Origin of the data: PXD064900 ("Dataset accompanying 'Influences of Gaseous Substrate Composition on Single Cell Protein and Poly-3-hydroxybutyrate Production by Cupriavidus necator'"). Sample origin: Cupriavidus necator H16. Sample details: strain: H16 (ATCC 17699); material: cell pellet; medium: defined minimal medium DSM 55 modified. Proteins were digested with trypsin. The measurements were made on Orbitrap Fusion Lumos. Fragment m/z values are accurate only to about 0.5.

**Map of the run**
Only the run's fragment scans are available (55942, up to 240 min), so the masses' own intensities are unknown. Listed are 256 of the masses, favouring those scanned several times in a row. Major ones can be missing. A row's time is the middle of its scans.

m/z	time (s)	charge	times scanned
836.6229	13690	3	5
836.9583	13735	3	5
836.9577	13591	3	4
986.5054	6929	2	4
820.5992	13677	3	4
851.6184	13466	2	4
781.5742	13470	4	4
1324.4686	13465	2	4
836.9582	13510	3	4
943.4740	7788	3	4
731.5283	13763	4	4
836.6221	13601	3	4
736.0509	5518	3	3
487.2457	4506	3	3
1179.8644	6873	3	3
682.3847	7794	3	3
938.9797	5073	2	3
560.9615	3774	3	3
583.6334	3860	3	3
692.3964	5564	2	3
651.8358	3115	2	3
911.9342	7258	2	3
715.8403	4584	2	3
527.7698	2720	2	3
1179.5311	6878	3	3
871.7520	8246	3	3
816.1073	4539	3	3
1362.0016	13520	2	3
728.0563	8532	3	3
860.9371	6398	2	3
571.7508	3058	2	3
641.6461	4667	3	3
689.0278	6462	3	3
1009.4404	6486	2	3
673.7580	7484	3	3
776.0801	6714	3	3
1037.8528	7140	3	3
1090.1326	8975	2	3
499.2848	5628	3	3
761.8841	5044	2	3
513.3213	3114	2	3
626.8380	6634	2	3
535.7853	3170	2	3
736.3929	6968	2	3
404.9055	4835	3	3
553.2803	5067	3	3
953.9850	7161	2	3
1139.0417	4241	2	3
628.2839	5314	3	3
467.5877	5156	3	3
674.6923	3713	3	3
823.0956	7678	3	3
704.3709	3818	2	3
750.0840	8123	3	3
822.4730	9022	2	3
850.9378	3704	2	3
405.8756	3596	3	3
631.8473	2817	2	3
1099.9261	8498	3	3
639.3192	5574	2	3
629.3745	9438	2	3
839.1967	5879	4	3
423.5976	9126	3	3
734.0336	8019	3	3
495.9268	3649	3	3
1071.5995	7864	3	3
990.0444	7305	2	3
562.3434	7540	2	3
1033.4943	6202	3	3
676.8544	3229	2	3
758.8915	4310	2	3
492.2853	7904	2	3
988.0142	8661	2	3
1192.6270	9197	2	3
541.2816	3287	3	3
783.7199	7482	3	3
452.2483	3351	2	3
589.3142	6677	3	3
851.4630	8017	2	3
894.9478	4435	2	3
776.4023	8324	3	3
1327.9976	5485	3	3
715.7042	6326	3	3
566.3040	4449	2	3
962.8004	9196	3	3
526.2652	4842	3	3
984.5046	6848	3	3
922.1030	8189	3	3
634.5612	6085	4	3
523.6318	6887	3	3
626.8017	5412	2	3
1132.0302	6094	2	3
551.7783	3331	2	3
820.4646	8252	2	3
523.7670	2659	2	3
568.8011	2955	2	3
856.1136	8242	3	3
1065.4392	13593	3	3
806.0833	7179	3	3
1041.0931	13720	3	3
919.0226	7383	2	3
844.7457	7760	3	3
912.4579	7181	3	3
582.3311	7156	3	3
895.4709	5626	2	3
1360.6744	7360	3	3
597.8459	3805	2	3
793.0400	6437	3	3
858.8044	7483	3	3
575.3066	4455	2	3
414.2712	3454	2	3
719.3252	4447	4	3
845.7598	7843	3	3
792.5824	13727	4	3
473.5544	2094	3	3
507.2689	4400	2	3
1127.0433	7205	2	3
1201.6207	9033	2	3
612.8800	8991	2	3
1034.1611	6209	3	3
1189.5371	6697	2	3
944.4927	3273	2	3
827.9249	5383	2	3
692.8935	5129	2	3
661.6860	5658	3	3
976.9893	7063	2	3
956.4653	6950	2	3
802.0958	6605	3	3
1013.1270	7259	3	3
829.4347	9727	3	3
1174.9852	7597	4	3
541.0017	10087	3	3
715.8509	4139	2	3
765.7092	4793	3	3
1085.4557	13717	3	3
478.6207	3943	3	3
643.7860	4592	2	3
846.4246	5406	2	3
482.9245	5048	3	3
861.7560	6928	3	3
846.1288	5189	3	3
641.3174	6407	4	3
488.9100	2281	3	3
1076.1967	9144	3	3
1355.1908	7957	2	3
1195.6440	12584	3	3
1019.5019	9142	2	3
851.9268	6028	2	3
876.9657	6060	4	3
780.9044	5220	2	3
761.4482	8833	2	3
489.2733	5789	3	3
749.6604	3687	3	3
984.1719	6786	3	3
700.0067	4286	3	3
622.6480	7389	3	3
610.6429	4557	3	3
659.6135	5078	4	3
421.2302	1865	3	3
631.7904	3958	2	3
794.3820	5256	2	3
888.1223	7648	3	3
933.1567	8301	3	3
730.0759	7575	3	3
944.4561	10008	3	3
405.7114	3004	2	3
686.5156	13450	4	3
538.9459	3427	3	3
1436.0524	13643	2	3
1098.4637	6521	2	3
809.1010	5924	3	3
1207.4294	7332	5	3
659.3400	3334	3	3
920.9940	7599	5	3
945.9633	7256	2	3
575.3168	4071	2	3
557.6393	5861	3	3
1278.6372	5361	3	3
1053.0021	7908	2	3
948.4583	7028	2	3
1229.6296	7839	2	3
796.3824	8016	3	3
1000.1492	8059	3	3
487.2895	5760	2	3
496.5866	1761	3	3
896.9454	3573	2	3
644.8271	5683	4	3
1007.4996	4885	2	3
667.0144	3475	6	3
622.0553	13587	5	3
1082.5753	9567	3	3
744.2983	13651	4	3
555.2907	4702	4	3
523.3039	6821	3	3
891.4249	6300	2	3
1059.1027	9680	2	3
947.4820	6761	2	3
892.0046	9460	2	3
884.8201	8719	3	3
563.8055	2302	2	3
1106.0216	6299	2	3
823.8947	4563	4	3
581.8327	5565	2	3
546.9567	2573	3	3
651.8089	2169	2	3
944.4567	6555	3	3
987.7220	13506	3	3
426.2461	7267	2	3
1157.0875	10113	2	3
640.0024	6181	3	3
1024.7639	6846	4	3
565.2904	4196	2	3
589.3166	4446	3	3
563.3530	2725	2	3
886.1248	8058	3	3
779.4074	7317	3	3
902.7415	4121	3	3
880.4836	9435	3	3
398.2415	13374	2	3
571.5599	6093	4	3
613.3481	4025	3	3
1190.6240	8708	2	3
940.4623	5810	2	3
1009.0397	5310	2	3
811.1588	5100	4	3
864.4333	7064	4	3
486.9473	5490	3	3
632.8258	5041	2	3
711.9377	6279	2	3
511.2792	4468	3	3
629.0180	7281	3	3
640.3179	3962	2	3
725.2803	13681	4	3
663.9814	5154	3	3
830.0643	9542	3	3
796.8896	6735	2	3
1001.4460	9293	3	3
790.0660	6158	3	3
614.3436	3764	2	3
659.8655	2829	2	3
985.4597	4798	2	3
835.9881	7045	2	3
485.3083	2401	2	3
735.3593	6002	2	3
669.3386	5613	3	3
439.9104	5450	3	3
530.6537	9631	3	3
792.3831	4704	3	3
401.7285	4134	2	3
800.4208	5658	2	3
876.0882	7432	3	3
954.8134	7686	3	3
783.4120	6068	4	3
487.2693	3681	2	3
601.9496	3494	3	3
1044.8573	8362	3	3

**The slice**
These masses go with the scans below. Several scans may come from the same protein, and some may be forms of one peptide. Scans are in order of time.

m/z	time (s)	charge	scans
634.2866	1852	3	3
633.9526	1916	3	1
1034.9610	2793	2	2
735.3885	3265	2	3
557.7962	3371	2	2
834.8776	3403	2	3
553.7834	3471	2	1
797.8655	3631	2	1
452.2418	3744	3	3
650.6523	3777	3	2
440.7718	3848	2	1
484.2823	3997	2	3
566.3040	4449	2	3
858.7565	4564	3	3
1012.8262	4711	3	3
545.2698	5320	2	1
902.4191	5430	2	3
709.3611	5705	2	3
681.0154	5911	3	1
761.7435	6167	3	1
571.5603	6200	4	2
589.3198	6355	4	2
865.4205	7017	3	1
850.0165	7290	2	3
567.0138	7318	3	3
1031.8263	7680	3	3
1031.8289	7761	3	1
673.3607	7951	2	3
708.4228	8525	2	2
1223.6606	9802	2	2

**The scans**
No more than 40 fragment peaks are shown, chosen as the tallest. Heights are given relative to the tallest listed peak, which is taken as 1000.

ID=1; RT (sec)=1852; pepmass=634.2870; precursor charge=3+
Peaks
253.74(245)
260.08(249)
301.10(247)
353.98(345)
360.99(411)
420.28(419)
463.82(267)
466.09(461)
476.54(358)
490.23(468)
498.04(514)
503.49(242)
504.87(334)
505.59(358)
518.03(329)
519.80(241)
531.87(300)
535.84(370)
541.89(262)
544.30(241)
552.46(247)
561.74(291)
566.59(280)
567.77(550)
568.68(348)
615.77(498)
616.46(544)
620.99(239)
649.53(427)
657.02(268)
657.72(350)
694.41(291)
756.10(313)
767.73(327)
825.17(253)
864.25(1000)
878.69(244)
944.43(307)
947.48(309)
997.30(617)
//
First choice: TASEPTSSAAGDAADQHGAR selected as M+1
Confidence: 0.80
Next best: other (prob. 0.20)
From: Bifunctional glutamine synthetase adenylyltransferase/adenylyl-removing enzyme (glnE, A0AAE5ZF53), if the peptide is right
Ions assigned:
ion	m/z
y8	825.17
y10	997.30
y16++	756.10
y16+++	504.87
y18++	864.25
b3	260.08
y12-NH3++ or y12-H2O++	561.74
y14++ or b15-H2O++	657.72

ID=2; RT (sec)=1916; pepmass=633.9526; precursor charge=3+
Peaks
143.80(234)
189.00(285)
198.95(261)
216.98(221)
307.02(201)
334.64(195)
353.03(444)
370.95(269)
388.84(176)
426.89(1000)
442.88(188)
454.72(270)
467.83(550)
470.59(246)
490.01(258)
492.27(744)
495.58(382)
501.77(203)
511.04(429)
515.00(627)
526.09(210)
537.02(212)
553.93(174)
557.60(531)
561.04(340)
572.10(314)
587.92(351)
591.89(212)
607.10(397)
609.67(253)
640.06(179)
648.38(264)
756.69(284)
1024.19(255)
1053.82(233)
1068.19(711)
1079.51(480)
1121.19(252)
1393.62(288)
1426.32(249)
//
First choice: none found

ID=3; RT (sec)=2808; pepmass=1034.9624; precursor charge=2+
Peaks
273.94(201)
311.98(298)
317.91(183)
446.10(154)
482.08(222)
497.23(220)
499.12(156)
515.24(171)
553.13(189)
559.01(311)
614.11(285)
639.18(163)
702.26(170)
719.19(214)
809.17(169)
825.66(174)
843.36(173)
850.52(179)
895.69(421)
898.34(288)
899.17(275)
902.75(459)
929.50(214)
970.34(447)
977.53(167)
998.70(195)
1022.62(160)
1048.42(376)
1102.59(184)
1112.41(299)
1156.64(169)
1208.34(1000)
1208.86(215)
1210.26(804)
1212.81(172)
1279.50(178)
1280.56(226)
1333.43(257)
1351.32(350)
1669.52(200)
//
First choice: ADSATDSAAAPAAAGQTDHQAAA
Confidence: 0.90
From: ABC-type transporter, ATPase and permease components: Pep3E family (H16_B1682, Q0K0K7)
Ions assigned:
ion	m/z
y5	497.23
y9	898.34
y13	1208.34
y14	1279.50
b3	273.94
b5	446.10
b8	719.19
y15-NH3	1333.43
b10-H2O	843.36
y16-H2O++ or b8-NH3	702.26

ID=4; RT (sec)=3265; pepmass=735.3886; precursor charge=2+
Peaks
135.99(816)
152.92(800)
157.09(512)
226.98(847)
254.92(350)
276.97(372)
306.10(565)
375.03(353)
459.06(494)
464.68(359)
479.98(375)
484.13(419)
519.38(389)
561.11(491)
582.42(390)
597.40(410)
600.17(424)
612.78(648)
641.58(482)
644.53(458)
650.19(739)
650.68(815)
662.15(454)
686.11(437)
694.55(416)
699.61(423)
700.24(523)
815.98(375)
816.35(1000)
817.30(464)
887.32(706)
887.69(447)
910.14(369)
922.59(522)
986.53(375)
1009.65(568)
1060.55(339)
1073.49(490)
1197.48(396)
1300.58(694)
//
First choice: VAPESVAQQTGQVR
Confidence: 0.99
From: Bifunctional glutamine synthetase adenylyltransferase/adenylyl-removing enzyme (glnE, A0AAE5ZF53)
Ions assigned:
ion	m/z
y4	459.06
y7	816.35
y8	887.32
y9	986.53
y10	1073.49
y12++	650.19
y13++	686.11
b5	484.13
y1-H2O	157.09
y7 isotope	817.30

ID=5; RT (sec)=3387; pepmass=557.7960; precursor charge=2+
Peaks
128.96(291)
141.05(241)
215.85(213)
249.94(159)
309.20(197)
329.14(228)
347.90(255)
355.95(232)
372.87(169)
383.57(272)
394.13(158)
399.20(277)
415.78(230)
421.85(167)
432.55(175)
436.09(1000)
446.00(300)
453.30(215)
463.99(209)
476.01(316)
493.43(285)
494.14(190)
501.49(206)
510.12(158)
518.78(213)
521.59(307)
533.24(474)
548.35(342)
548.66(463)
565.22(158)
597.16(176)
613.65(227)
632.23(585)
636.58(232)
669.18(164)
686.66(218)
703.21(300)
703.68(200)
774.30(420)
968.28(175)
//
First choice: AGDPAAVSLSAR
Confidence: 0.99
From: tRNA uridine 5-carboxymethylaminomethyl modification enzyme MnmG (mnmG, Q0K5L6)
Ions assigned:
ion	m/z
y4	446.00
y5	533.24
y6	632.23
y7	703.21
y8	774.30
y9++	436.09
y10++	494.14
b2	128.96
b8	669.18
b5-H2O	394.13
a3	215.85
precursor-H2O++	548.66

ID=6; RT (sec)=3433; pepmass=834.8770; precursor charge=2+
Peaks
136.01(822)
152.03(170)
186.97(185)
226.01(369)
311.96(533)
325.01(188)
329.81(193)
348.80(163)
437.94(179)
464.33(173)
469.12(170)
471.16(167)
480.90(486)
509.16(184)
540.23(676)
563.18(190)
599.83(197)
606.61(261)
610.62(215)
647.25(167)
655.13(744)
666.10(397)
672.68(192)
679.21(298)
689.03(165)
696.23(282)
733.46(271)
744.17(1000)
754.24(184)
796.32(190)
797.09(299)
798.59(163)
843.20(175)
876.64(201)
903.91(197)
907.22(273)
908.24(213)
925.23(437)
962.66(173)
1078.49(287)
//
First choice: TQPDGNAAAVPQENADA
Confidence: 0.60
Next best: other (prob. 0.40)
From: Non-ribosomal peptide synthetase (nrpA, Q0K0K2), if the peptide is right
Ions assigned:
ion	m/z
y6	647.25
y7	744.17
y8	843.20
b10	925.23
b7-H2O	666.10
a5	471.16

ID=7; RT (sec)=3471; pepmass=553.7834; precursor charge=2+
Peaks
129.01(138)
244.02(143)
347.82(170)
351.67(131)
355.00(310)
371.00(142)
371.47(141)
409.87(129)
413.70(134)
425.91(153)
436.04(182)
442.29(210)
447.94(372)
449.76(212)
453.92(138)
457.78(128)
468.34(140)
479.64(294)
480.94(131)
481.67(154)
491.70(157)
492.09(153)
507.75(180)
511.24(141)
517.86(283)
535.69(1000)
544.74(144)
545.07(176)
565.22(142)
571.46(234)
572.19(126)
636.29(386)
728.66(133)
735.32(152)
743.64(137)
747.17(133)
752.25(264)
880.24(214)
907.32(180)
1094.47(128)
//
First choice: QAGDVAQYVR
Confidence: 0.98
From: Cbb3-type cytochrome c oxidase subunit (ccoP, Q0K9A9)
Ions assigned:
ion	m/z
y4	565.22
y5	636.29
y6	735.32
y7++	425.91
y8	907.32
b4-NH3	355.00
precursor-H2O++	544.74

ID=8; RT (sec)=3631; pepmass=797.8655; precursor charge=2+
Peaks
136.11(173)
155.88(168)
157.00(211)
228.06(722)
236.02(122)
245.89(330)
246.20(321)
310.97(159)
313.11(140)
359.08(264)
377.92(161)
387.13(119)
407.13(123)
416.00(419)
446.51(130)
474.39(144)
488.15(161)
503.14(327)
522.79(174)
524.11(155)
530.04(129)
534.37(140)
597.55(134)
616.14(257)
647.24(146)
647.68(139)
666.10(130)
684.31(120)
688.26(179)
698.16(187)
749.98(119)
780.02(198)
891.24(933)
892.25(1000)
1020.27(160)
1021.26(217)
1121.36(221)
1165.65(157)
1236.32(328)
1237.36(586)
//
First choice: SSAIDTEPQYSPDGK
Confidence: 0.99
From: Tol-Pal system protein TolB (tolB, Q0K7W5)
Ions assigned:
ion	m/z
y4	416.00
y5	503.14
y6	666.10
y8	891.24
y8++	446.51
y9	1020.27
y10	1121.36
y11	1236.32
b3	245.89
b4	359.08
b2-H2O	157.00
b3-H2O	228.06
immonium Y	136.11

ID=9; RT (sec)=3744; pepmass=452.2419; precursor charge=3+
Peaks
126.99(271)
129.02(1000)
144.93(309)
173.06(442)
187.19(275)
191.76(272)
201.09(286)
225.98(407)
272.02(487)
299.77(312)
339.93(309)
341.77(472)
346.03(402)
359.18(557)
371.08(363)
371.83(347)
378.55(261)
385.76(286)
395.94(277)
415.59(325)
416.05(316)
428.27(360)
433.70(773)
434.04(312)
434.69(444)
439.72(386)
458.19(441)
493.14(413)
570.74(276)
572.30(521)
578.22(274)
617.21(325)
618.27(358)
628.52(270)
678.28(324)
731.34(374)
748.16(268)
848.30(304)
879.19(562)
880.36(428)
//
First choice: VTFKGSYNVSPR
Confidence: 0.95
From: Tol-Pal system protein TolB (tolB, Q0K7W5)
Ions assigned:
ion	m/z
y2	272.02
y3	359.18
y4	458.19
y5	572.30
y8	879.19
y10++	578.22
y10+++	385.76
y11++	628.52
b2	201.09
a2	173.06

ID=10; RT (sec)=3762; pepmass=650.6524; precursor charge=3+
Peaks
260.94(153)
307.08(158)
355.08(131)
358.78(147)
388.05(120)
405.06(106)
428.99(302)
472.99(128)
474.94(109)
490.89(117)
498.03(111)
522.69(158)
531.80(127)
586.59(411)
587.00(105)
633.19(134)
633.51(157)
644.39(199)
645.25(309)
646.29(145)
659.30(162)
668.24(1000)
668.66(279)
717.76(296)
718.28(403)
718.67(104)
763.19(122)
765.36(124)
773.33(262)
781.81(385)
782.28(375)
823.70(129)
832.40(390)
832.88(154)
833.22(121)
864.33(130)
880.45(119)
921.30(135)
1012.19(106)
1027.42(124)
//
First choice: DGNTQVYQVNADGSGIRR
Confidence: 0.90
From: Tol-Pal system protein TolB (tolB, Q0K7W5)
Ions assigned:
ion	m/z
y6	645.25
y10++	522.69
y12++	668.24
y13++	718.28
y14++	781.81
y15++	832.40
b4	388.05
b12-H2O++	644.39
y11++ or b11-H2O++	586.59
y6 isotope	646.29

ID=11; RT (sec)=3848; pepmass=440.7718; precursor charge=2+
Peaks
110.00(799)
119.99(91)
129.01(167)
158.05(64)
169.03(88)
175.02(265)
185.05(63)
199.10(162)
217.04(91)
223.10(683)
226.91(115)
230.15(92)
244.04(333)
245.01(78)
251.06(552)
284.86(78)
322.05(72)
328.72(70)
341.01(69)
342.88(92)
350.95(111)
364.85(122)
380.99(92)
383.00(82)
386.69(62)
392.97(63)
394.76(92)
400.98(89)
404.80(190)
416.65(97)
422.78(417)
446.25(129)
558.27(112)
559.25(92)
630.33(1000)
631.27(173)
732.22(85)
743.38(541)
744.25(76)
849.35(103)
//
First choice: HLALALSR
Confidence: 0.99
From: Tol-Pal system protein TolB (tolB, Q0K7W5)
Ions assigned:
ion	m/z
y1	175.02
y4	446.25
y5	559.25
y6	630.33
y7	743.38
b2	251.06
b3	322.05
y1-NH3	158.05
y2-H2O	244.04
a2	223.10
y6 isotope	631.27
y7 isotope	744.25

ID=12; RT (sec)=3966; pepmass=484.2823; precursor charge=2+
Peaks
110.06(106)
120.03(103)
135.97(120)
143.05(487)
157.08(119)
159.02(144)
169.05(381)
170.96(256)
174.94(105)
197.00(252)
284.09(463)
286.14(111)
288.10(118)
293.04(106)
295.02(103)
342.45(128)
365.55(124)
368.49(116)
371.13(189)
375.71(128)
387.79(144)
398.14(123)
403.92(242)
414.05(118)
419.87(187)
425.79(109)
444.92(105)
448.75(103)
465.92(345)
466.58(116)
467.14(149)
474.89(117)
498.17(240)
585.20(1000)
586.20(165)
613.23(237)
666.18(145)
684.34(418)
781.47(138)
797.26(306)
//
First choice: GLIADTLHK
Confidence: 0.98
From: Non-ribosomal peptide synthetase (nrpA, Q0K0K2)
Ions assigned:
ion	m/z
y4	498.17
y5	613.23
y7	797.26
b2	170.96
a2	143.05
y2 or b3	284.09
y6 or b7	684.34
immonium H	110.06

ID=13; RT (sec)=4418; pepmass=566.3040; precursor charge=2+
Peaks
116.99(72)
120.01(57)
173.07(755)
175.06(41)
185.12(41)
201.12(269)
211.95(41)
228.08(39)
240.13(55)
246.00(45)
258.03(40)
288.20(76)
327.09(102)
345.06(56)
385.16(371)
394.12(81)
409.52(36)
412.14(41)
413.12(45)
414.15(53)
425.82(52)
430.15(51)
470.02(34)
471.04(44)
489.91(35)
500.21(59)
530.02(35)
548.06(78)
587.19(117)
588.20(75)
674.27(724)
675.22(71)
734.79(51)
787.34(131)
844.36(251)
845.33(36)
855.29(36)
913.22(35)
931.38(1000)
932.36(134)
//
First choice: SLSGLSSDPIR
Confidence: 0.99
From: Cbb3-type cytochrome c oxidase subunit (ccoP, Q0K9A9)
Ions assigned:
ion	m/z
y1	175.06
y3	385.16
y4	500.21
y5	587.19
y6	674.27
y7	787.34
y7++	394.12
y9	931.38
b2	201.12
b4	345.06
b4-H2O	327.09
a2	173.07
a5	430.15
y8 or b9	844.36
y6 isotope	675.22
y9 isotope	932.36

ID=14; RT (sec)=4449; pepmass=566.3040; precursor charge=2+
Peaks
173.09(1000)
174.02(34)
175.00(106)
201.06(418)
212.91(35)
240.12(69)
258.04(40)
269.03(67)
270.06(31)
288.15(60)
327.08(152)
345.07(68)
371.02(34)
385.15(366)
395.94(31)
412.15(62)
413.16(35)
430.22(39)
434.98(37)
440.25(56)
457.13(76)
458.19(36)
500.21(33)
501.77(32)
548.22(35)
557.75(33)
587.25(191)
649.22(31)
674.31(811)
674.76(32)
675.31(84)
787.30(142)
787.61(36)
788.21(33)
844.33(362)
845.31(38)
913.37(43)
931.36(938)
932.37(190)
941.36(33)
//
Same precursor as scan 13. Shared peaks include that scan's b4, y1, y3, y4, y5, y6, y7 and y9.
First choice: SLSGLSSDPIR
Confidence: 0.99
From: Cbb3-type cytochrome c oxidase subunit (ccoP, Q0K9A9)
Ions assigned:
ion	m/z
y1	175.00
y3	385.15
y4	500.21
y5	587.25
y6	674.31
y7	787.30
y9	931.36
b2	201.06
b4	345.07
b5	458.19
y9-H2O	913.37
b4-H2O	327.08
b5-H2O	440.25
a2	173.09
a5	430.22
y8 or b9	844.33
y9 isotope	932.37

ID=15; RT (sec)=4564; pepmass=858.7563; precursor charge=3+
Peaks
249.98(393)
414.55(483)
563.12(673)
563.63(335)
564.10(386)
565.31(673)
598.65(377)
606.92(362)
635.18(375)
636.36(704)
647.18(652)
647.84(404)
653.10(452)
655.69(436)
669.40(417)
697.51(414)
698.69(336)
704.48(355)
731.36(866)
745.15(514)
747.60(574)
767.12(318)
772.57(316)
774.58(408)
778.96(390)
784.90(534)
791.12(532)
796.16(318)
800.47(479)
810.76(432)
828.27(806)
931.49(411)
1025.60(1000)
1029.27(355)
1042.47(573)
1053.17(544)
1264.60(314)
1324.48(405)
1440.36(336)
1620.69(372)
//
First choice: VAADGSVNLQSAPAPAPAEPQGNGEAR
Confidence: 0.90
From: RNA polymerase sigma-54 factor (rpoN, P28615)
Ions assigned:
ion	m/z
y7	731.36
y8	828.27
y13++	647.18
y16++	767.12
y17++	810.76
b11	1042.47
b18-H2O++	800.47

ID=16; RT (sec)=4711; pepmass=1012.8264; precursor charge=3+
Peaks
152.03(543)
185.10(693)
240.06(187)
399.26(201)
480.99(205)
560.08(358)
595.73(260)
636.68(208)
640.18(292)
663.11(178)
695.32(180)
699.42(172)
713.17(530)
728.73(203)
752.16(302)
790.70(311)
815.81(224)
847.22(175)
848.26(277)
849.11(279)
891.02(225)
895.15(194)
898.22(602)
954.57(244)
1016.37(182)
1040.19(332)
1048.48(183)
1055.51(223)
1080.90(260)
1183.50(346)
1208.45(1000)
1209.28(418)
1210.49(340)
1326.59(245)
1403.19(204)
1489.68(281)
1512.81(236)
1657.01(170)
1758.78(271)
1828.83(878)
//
First choice: VIGADSGVIRADSATDSAAAPAAAGQTDHQAAA
Confidence: 0.60
Next best: other (prob. 0.40)
From: ABC-type transporter, ATPase and permease components: Pep3E family (H16_B1682, Q0K0K7), if the peptide is right
Ions assigned:
ion	m/z
y7	713.17
y9	898.22
y11	1040.19
y13	1208.45
y14++	640.18
b8	699.42
b20	1828.83
b30++	1403.19
y7-H2O	695.32
b21-H2O++	954.57
a2	185.10
y13 isotope	1209.28

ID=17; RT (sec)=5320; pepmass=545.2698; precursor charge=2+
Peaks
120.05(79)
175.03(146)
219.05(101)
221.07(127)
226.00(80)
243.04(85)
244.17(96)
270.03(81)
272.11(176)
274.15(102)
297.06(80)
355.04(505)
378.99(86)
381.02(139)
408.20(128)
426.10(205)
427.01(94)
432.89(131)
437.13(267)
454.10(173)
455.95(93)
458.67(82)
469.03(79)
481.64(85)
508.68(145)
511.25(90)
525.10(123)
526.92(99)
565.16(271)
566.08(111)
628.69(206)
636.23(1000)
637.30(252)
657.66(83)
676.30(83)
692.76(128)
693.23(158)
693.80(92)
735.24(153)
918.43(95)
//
Against scan 7, this peptide measures about 17.03 Da lighter. Shared peaks include that scan's y4, y5 and y6.
First choice: [Gln->pyro-Glu]-QAGDVAQYVR
Confidence: 0.99
From: Cbb3-type cytochrome c oxidase subunit (ccoP, Q0K9A9)
Ions assigned:
ion	m/z
y1	175.03
y2	274.15
y3	437.13
y4	565.16
y5	636.23
y6	735.24
b4	355.04
b5	454.10
b6	525.10
a5 or y7++	426.10
y4 isotope	566.08
y5 isotope	637.30

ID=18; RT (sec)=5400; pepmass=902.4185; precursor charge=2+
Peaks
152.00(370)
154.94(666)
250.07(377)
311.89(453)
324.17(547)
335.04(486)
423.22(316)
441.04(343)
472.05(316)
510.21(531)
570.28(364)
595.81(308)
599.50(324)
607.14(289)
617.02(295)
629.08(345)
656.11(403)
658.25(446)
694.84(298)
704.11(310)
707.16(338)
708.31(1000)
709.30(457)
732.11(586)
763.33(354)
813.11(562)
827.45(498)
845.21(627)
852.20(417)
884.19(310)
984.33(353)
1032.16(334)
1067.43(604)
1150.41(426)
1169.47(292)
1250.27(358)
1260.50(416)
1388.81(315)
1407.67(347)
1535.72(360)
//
First choice: GGPGM[Oxidation]QEM[Oxidation]LYPTSYIK
Confidence: 0.99
From: Dihydroxy-acid dehydratase (ilvD, Q0K4J3)
Ions assigned:
ion	m/z
y3	423.22
y4	510.21
y6	708.31
y8	984.33
y10	1260.50
y11	1388.81
y11++	694.84
y12	1535.72
b7-NH3	656.11
y6 isotope	709.30

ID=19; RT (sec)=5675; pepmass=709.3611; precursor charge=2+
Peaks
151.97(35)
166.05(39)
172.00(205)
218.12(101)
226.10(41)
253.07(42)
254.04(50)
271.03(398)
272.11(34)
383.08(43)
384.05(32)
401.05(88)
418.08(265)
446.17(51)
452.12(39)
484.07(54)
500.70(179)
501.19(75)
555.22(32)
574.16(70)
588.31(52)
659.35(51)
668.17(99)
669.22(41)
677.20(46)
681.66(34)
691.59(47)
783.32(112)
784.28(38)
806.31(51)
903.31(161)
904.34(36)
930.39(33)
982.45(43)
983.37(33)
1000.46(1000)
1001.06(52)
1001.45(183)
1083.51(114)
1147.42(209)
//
First choice: NGVM[Oxidation]PPFAAAIDAK
Confidence: 0.99
From: Cbb3-type cytochrome c oxidase subunit (ccoP, Q0K9A9)
Ions assigned:
ion	m/z
y2	218.12
y4	446.17
y6	588.31
y7	659.35
y8	806.31
y9	903.31
y9++	452.12
y10	1000.46
y10++	500.70
y11	1147.42
y11++	574.16
b2	172.00
b3	271.03
b4	418.08
y10-H2O	982.45
b3-H2O	253.07
b3-NH3	254.04
b4-NH3	401.05
y9 isotope	904.34

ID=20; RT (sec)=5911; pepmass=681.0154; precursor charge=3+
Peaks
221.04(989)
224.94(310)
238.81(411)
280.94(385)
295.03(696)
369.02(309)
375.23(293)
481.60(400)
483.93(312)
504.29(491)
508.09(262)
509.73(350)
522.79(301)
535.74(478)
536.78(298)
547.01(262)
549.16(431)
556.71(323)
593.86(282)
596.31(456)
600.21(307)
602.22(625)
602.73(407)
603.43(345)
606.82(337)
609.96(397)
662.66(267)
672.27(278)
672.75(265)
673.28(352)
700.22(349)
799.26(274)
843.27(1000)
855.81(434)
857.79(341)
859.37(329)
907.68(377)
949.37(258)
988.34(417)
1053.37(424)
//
First choice: DSQLGRGEPIEDAAQVISR
Confidence: 0.90
From: Ornithine carbamoyltransferase (argF, Q0K783)
Ions assigned:
ion	m/z
y3	375.23
y5	602.22
y6	673.28
y8	859.37
y9	988.34
y11++	600.21
y15++	799.26
y16++	855.81
b8	843.27
b10	1053.37

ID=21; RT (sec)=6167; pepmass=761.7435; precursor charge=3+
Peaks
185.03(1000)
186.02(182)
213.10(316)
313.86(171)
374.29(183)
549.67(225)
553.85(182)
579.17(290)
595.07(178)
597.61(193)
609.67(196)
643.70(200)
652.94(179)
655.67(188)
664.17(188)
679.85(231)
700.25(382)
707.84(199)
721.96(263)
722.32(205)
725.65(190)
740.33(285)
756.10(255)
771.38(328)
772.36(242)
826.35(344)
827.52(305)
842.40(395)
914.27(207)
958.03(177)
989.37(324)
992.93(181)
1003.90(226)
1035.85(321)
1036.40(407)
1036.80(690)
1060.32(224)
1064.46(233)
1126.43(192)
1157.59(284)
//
First choice: VLSDM[Oxidation]AIHDKPAFAAIVNQVK
Confidence: 0.99
From: Large ribosomal subunit protein bL20 (rplT, Q0KBZ0)
Ions assigned:
ion	m/z
y3	374.29
y6	700.25
y7	771.38
y8	842.40
y9	989.37
y11	1157.59
y11++	579.17
y12++	643.70
y15++	826.35
y18++	992.93
y19++	1036.40
b2	213.10
b10	1126.43
a2	185.03

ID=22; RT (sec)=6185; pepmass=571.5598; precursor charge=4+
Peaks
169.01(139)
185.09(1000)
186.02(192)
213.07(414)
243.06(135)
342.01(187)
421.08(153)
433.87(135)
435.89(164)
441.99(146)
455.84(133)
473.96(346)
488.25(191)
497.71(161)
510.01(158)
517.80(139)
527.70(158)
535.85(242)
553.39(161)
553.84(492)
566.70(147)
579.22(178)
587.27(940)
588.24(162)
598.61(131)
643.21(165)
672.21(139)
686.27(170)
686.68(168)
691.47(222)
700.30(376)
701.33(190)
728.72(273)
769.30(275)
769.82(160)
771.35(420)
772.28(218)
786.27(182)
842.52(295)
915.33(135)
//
The same neutral mass as scan 21, in a different charge state and at about the same time. The peaks in common include that scan's b2, y6, y7, y8, y11++ and y12++.
First choice: VLSDM[Oxidation]AIHDKPAFAAIVNQVK
Confidence: 0.99
From: Large ribosomal subunit protein bL20 (rplT, Q0KBZ0)
Ions assigned:
ion	m/z
y4	488.25
y5	587.27
y6	700.30
y7	771.35
y8	842.52
y11++	579.22
y12++	643.21
y14++	769.30
y20+++	728.72
b2	213.07
a2	185.09
y5 isotope	588.24
y6 isotope	701.33
y7 isotope	772.28

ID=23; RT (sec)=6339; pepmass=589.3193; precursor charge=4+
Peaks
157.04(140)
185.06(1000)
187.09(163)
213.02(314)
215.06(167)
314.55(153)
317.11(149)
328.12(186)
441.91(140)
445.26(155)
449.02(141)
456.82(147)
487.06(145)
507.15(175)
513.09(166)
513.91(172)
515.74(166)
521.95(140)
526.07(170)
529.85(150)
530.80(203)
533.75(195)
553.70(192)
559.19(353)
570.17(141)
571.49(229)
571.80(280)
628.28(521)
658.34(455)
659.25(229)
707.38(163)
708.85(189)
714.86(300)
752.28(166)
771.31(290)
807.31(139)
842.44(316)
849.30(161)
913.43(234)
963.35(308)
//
Against scan 22, the neutral mass is about 71.04 Da heavier. The peaks in common include that scan's b2. Moved by the same mass: scan 22's y4 to 559.19 (y5 here), y5 to 658.34 (y6 here), y6 to 771.31 (y7 here), y7 to 842.44 (y8 here), y8 to 913.43 (y9 here).
First choice: VLSDM[Oxidation]AIHDKPAFAAIVNQVKA
Confidence: 0.98
From: Large ribosomal subunit protein bL20 (rplT, Q0KBZ0)
Ions assigned:
ion	m/z
y3	317.11
y4	445.26
y5	559.19
y6	658.34
y7	771.31
y8	842.44
y9	913.43
y10++	530.80
y20+++	714.86
b2	213.02
b16++	849.30
a2	185.06
y6 isotope	659.25

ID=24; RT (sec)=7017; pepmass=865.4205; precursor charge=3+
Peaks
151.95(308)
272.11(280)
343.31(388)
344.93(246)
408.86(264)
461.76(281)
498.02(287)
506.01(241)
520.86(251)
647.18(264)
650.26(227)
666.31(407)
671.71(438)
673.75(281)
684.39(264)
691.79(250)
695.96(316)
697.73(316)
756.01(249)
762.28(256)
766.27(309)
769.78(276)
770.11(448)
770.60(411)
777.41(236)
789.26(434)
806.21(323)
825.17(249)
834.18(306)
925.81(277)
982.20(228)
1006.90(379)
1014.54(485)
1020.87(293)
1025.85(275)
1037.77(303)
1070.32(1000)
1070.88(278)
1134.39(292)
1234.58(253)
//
First choice: no reliable match

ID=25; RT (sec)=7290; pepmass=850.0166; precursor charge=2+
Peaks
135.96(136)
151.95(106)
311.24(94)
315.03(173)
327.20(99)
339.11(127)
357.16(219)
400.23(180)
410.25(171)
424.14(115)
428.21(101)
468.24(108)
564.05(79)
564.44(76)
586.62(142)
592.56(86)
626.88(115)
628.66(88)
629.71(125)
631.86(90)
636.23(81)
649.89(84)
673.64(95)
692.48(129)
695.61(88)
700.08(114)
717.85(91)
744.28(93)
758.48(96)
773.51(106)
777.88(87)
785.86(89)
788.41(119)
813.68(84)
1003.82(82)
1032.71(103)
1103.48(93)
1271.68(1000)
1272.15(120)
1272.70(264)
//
First choice: LATAAPAAAIPALVPVPR
Confidence: 0.90
From: Non-ribosomal peptide synthetase (nrpA, Q0K0K2)
Ions assigned:
ion	m/z
y4	468.24
y10	1032.71
y13	1271.68
b4	357.16
b5	428.21
b4-H2O	339.11
b5-H2O	410.25
a5	400.23

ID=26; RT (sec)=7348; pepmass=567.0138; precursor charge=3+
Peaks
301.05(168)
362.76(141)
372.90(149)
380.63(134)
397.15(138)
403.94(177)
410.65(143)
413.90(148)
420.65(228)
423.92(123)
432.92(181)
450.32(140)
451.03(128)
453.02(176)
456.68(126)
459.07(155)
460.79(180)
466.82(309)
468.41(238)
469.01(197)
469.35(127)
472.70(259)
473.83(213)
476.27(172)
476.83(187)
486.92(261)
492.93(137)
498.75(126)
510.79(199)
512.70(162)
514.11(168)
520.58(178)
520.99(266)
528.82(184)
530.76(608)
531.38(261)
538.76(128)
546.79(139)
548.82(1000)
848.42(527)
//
First choice: LATAAPAAAIPALVPVPR
Confidence: 0.60
Next best: other (prob. 0.40)
From: Non-ribosomal peptide synthetase (nrpA, Q0K0K2), if the peptide is right
Ions assigned:
ion	m/z
y4	468.41
y8	848.42
y4-H2O	450.32

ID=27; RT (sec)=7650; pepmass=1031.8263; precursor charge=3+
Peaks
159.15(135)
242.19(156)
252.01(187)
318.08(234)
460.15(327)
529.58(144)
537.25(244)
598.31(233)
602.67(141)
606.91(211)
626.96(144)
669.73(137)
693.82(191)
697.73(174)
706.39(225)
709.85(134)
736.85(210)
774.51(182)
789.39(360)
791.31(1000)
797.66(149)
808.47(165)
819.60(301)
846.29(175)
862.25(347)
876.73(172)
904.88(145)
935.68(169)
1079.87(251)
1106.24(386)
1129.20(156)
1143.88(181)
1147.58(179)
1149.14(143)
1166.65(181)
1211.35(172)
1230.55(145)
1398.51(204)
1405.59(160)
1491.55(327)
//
First choice: LQLQDLSNGDVTSLTDTANDEAPSFAANGK selected as M+1
Confidence: 0.80
Next best: LQLQDLSN[Deamidated]GDVTSLTDTANDEAPSFAANGK (prob. 0.05)
Deamidation and a 13C precursor both add about 1 Da.
From: Tol-Pal system protein TolB (tolB, Q0K7W5)
Ions assigned for the leading candidate:
ion	m/z
y3	318.08
y5	460.15
y8	791.31
y9	862.25
y11	1106.24
y18++	904.88
b5	598.31
b2 or b4++	242.19

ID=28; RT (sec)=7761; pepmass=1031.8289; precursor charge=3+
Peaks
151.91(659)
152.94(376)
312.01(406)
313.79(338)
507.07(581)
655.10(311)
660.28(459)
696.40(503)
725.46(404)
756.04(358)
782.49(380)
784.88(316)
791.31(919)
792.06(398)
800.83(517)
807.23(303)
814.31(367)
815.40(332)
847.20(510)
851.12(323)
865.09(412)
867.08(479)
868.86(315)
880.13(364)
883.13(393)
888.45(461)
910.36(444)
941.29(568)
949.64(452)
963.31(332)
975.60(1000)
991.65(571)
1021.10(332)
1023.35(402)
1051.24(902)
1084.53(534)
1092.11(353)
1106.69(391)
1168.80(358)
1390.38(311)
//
First choice: LQLQDLSNGDVTSLTDTANDEAPSFAANGK selected as M+1
Confidence: 0.60
Next best: other (prob. 0.40)
From: Tol-Pal system protein TolB (tolB, Q0K7W5), if the peptide is right
Ions assigned:
ion	m/z
y8	791.31
y10	991.65
y11	1106.69
b10	1084.53
b16++	851.12

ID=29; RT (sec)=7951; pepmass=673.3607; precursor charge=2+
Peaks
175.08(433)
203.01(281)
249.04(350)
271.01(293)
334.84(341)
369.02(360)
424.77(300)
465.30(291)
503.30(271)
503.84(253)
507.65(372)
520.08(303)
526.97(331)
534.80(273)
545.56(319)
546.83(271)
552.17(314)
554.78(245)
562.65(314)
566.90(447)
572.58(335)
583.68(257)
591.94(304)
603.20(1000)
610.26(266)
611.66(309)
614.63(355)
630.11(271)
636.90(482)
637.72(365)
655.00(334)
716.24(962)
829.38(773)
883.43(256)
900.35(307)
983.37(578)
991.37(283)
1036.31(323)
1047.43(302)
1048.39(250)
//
First choice: AGGIM[Oxidation]AILGELER
Confidence: 0.99
From: Dihydroxy-acid dehydratase (ilvD, Q0K4J3)
Ions assigned:
ion	m/z
y1	175.08
y5	603.20
y6	716.24
y7	829.38
y8	900.35
y9	1047.43
b7	630.11
y8-NH3	883.43
a4	271.01
y9 isotope	1048.39

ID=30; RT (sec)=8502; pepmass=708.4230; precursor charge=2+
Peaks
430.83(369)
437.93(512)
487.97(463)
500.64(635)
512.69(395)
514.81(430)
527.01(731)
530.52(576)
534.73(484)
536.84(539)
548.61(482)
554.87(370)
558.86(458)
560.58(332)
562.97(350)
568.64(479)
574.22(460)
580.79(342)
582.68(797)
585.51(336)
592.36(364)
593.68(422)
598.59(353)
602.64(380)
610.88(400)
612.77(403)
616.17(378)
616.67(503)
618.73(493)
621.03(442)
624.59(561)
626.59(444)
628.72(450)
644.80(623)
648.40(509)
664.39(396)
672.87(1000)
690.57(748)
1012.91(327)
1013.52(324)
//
First choice: not identified

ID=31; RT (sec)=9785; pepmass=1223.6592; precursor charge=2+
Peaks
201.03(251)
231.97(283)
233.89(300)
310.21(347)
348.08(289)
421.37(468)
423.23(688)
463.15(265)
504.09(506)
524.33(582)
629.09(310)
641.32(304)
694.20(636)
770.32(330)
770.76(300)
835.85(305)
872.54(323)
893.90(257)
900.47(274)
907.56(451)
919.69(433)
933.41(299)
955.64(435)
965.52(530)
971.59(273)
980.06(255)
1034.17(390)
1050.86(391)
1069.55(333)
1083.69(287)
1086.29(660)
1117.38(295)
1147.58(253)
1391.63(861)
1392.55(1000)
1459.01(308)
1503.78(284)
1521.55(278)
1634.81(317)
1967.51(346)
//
First choice: AGEVFPIVIEPAAPGLDPVAWAAR
Confidence: 0.60
Next best: other (prob. 0.40)
From: Non-ribosomal peptide synthetase (nrpA, Q0K0K2), if the peptide is right
Ions assigned:
ion	m/z
y7	770.32
y14	1391.63
b5	504.09
y15-NH3	1503.78

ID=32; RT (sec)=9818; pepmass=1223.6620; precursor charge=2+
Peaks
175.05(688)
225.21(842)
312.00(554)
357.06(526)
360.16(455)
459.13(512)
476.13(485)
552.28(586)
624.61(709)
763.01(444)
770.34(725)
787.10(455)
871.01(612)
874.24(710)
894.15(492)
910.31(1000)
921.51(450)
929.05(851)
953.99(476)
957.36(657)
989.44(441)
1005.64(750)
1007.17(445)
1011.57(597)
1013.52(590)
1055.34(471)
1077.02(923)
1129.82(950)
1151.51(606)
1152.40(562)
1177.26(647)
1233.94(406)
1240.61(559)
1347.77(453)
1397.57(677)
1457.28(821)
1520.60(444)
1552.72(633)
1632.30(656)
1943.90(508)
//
First choice: AGEVFPIVIEPAAPGLDPVAWAAR
Confidence: 0.90
From: Non-ribosomal peptide synthetase (nrpA, Q0K0K2)
Ions assigned:
ion	m/z
y1	175.05
y7	770.34
y15	1520.60
b4	357.06
b20	1943.90
a5	476.13
y10 or b10	1055.34

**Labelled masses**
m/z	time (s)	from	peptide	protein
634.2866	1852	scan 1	TASEPTSSAAGDAADQHGAR selected as M+1 (uncertain)	glnE, if the peptide is right
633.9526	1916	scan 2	unknown	-
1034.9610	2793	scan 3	ADSATDSAAAPAAAGQTDHQAAA	ABC-type transporter, ATPase and permease components: Pep3E family (Q0K0K7)
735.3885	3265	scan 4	VAPESVAQQTGQVR	glnE
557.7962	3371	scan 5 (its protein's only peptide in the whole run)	AGDPAAVSLSAR	mnmG (rests on one peptide)
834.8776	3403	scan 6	TQPDGNAAAVPQENADA (uncertain)	nrpA, if the peptide is right
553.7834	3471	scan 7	QAGDVAQYVR	ccoP
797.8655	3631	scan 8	SSAIDTEPQYSPDGK	tolB
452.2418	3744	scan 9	VTFKGSYNVSPR	tolB
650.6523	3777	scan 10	DGNTQVYQVNADGSGIRR	tolB
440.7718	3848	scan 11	HLALALSR	tolB
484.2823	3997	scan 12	GLIADTLHK	nrpA
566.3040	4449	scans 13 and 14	SLSGLSSDPIR	ccoP
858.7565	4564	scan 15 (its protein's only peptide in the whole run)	VAADGSVNLQSAPAPAPAEPQGNGEAR	rpoN (rests on one peptide)
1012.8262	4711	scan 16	VIGADSGVIRADSATDSAAAPAAAGQTDHQAAA (uncertain)	ABC-type transporter, ATPase and permease components: Pep3E family (Q0K0K7), if the peptide is right
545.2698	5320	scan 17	[Gln->pyro-Glu]-QAGDVAQYVR	ccoP
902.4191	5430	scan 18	GGPGM[Oxidation]QEM[Oxidation]LYPTSYIK	ilvD
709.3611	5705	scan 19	NGVM[Oxidation]PPFAAAIDAK	ccoP
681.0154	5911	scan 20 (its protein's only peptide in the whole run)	DSQLGRGEPIEDAAQVISR	argF (rests on one peptide)
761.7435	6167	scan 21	VLSDM[Oxidation]AIHDKPAFAAIVNQVK	rplT
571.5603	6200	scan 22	VLSDM[Oxidation]AIHDKPAFAAIVNQVK	rplT
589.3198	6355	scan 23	VLSDM[Oxidation]AIHDKPAFAAIVNQVKA	rplT
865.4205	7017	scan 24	unknown	-
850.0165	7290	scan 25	LATAAPAAAIPALVPVPR	nrpA
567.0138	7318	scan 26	LATAAPAAAIPALVPVPR (uncertain)	nrpA, if the peptide is right
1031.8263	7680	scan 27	LQLQDLSNGDVTSLTDTANDEAPSFAANGK selected as M+1 (uncertain)	tolB
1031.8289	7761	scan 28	LQLQDLSNGDVTSLTDTANDEAPSFAANGK selected as M+1 (uncertain)	tolB, if the peptide is right
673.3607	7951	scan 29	AGGIM[Oxidation]AILGELER	ilvD
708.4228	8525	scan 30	unknown	-
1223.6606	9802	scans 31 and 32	AGEVFPIVIEPAAPGLDPVAWAAR	nrpA

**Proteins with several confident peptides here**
- Scans 7, 13, 14, 17 and 19: 3 peptides of Cbb3-type cytochrome c oxidase subunit (ccoP, Q0K9A9). These scans cover residues 183-217 of its 305 residues.
- Scans 8, 9, 10, 11 and 27: 5 peptides of Tol-Pal system protein TolB (tolB, Q0K7W5). These scans cover residues 281-306, 310-324, 354-365 and 384-413 of its 457 residues. Scan 28 may belong here too.
- Scans 12, 25 and 32: 3 peptides of Non-ribosomal peptide synthetase (nrpA, Q0K0K2). These scans cover residues 2242-2259, 2769-2792 and 2795-2803 of its 3094 residues. Scans 6, 26 and 31 may belong here too.
- Scans 18 and 29: 2 peptides of Dihydroxy-acid dehydratase (ilvD, Q0K4J3). These scans cover residues 334-346 and 490-505 of its 619 residues.
- Scans 21, 22 and 23: 2 peptides of Large ribosomal subunit protein bL20 (rplT, Q0KBZ0). These scans cover residues 94-115 of its 118 residues.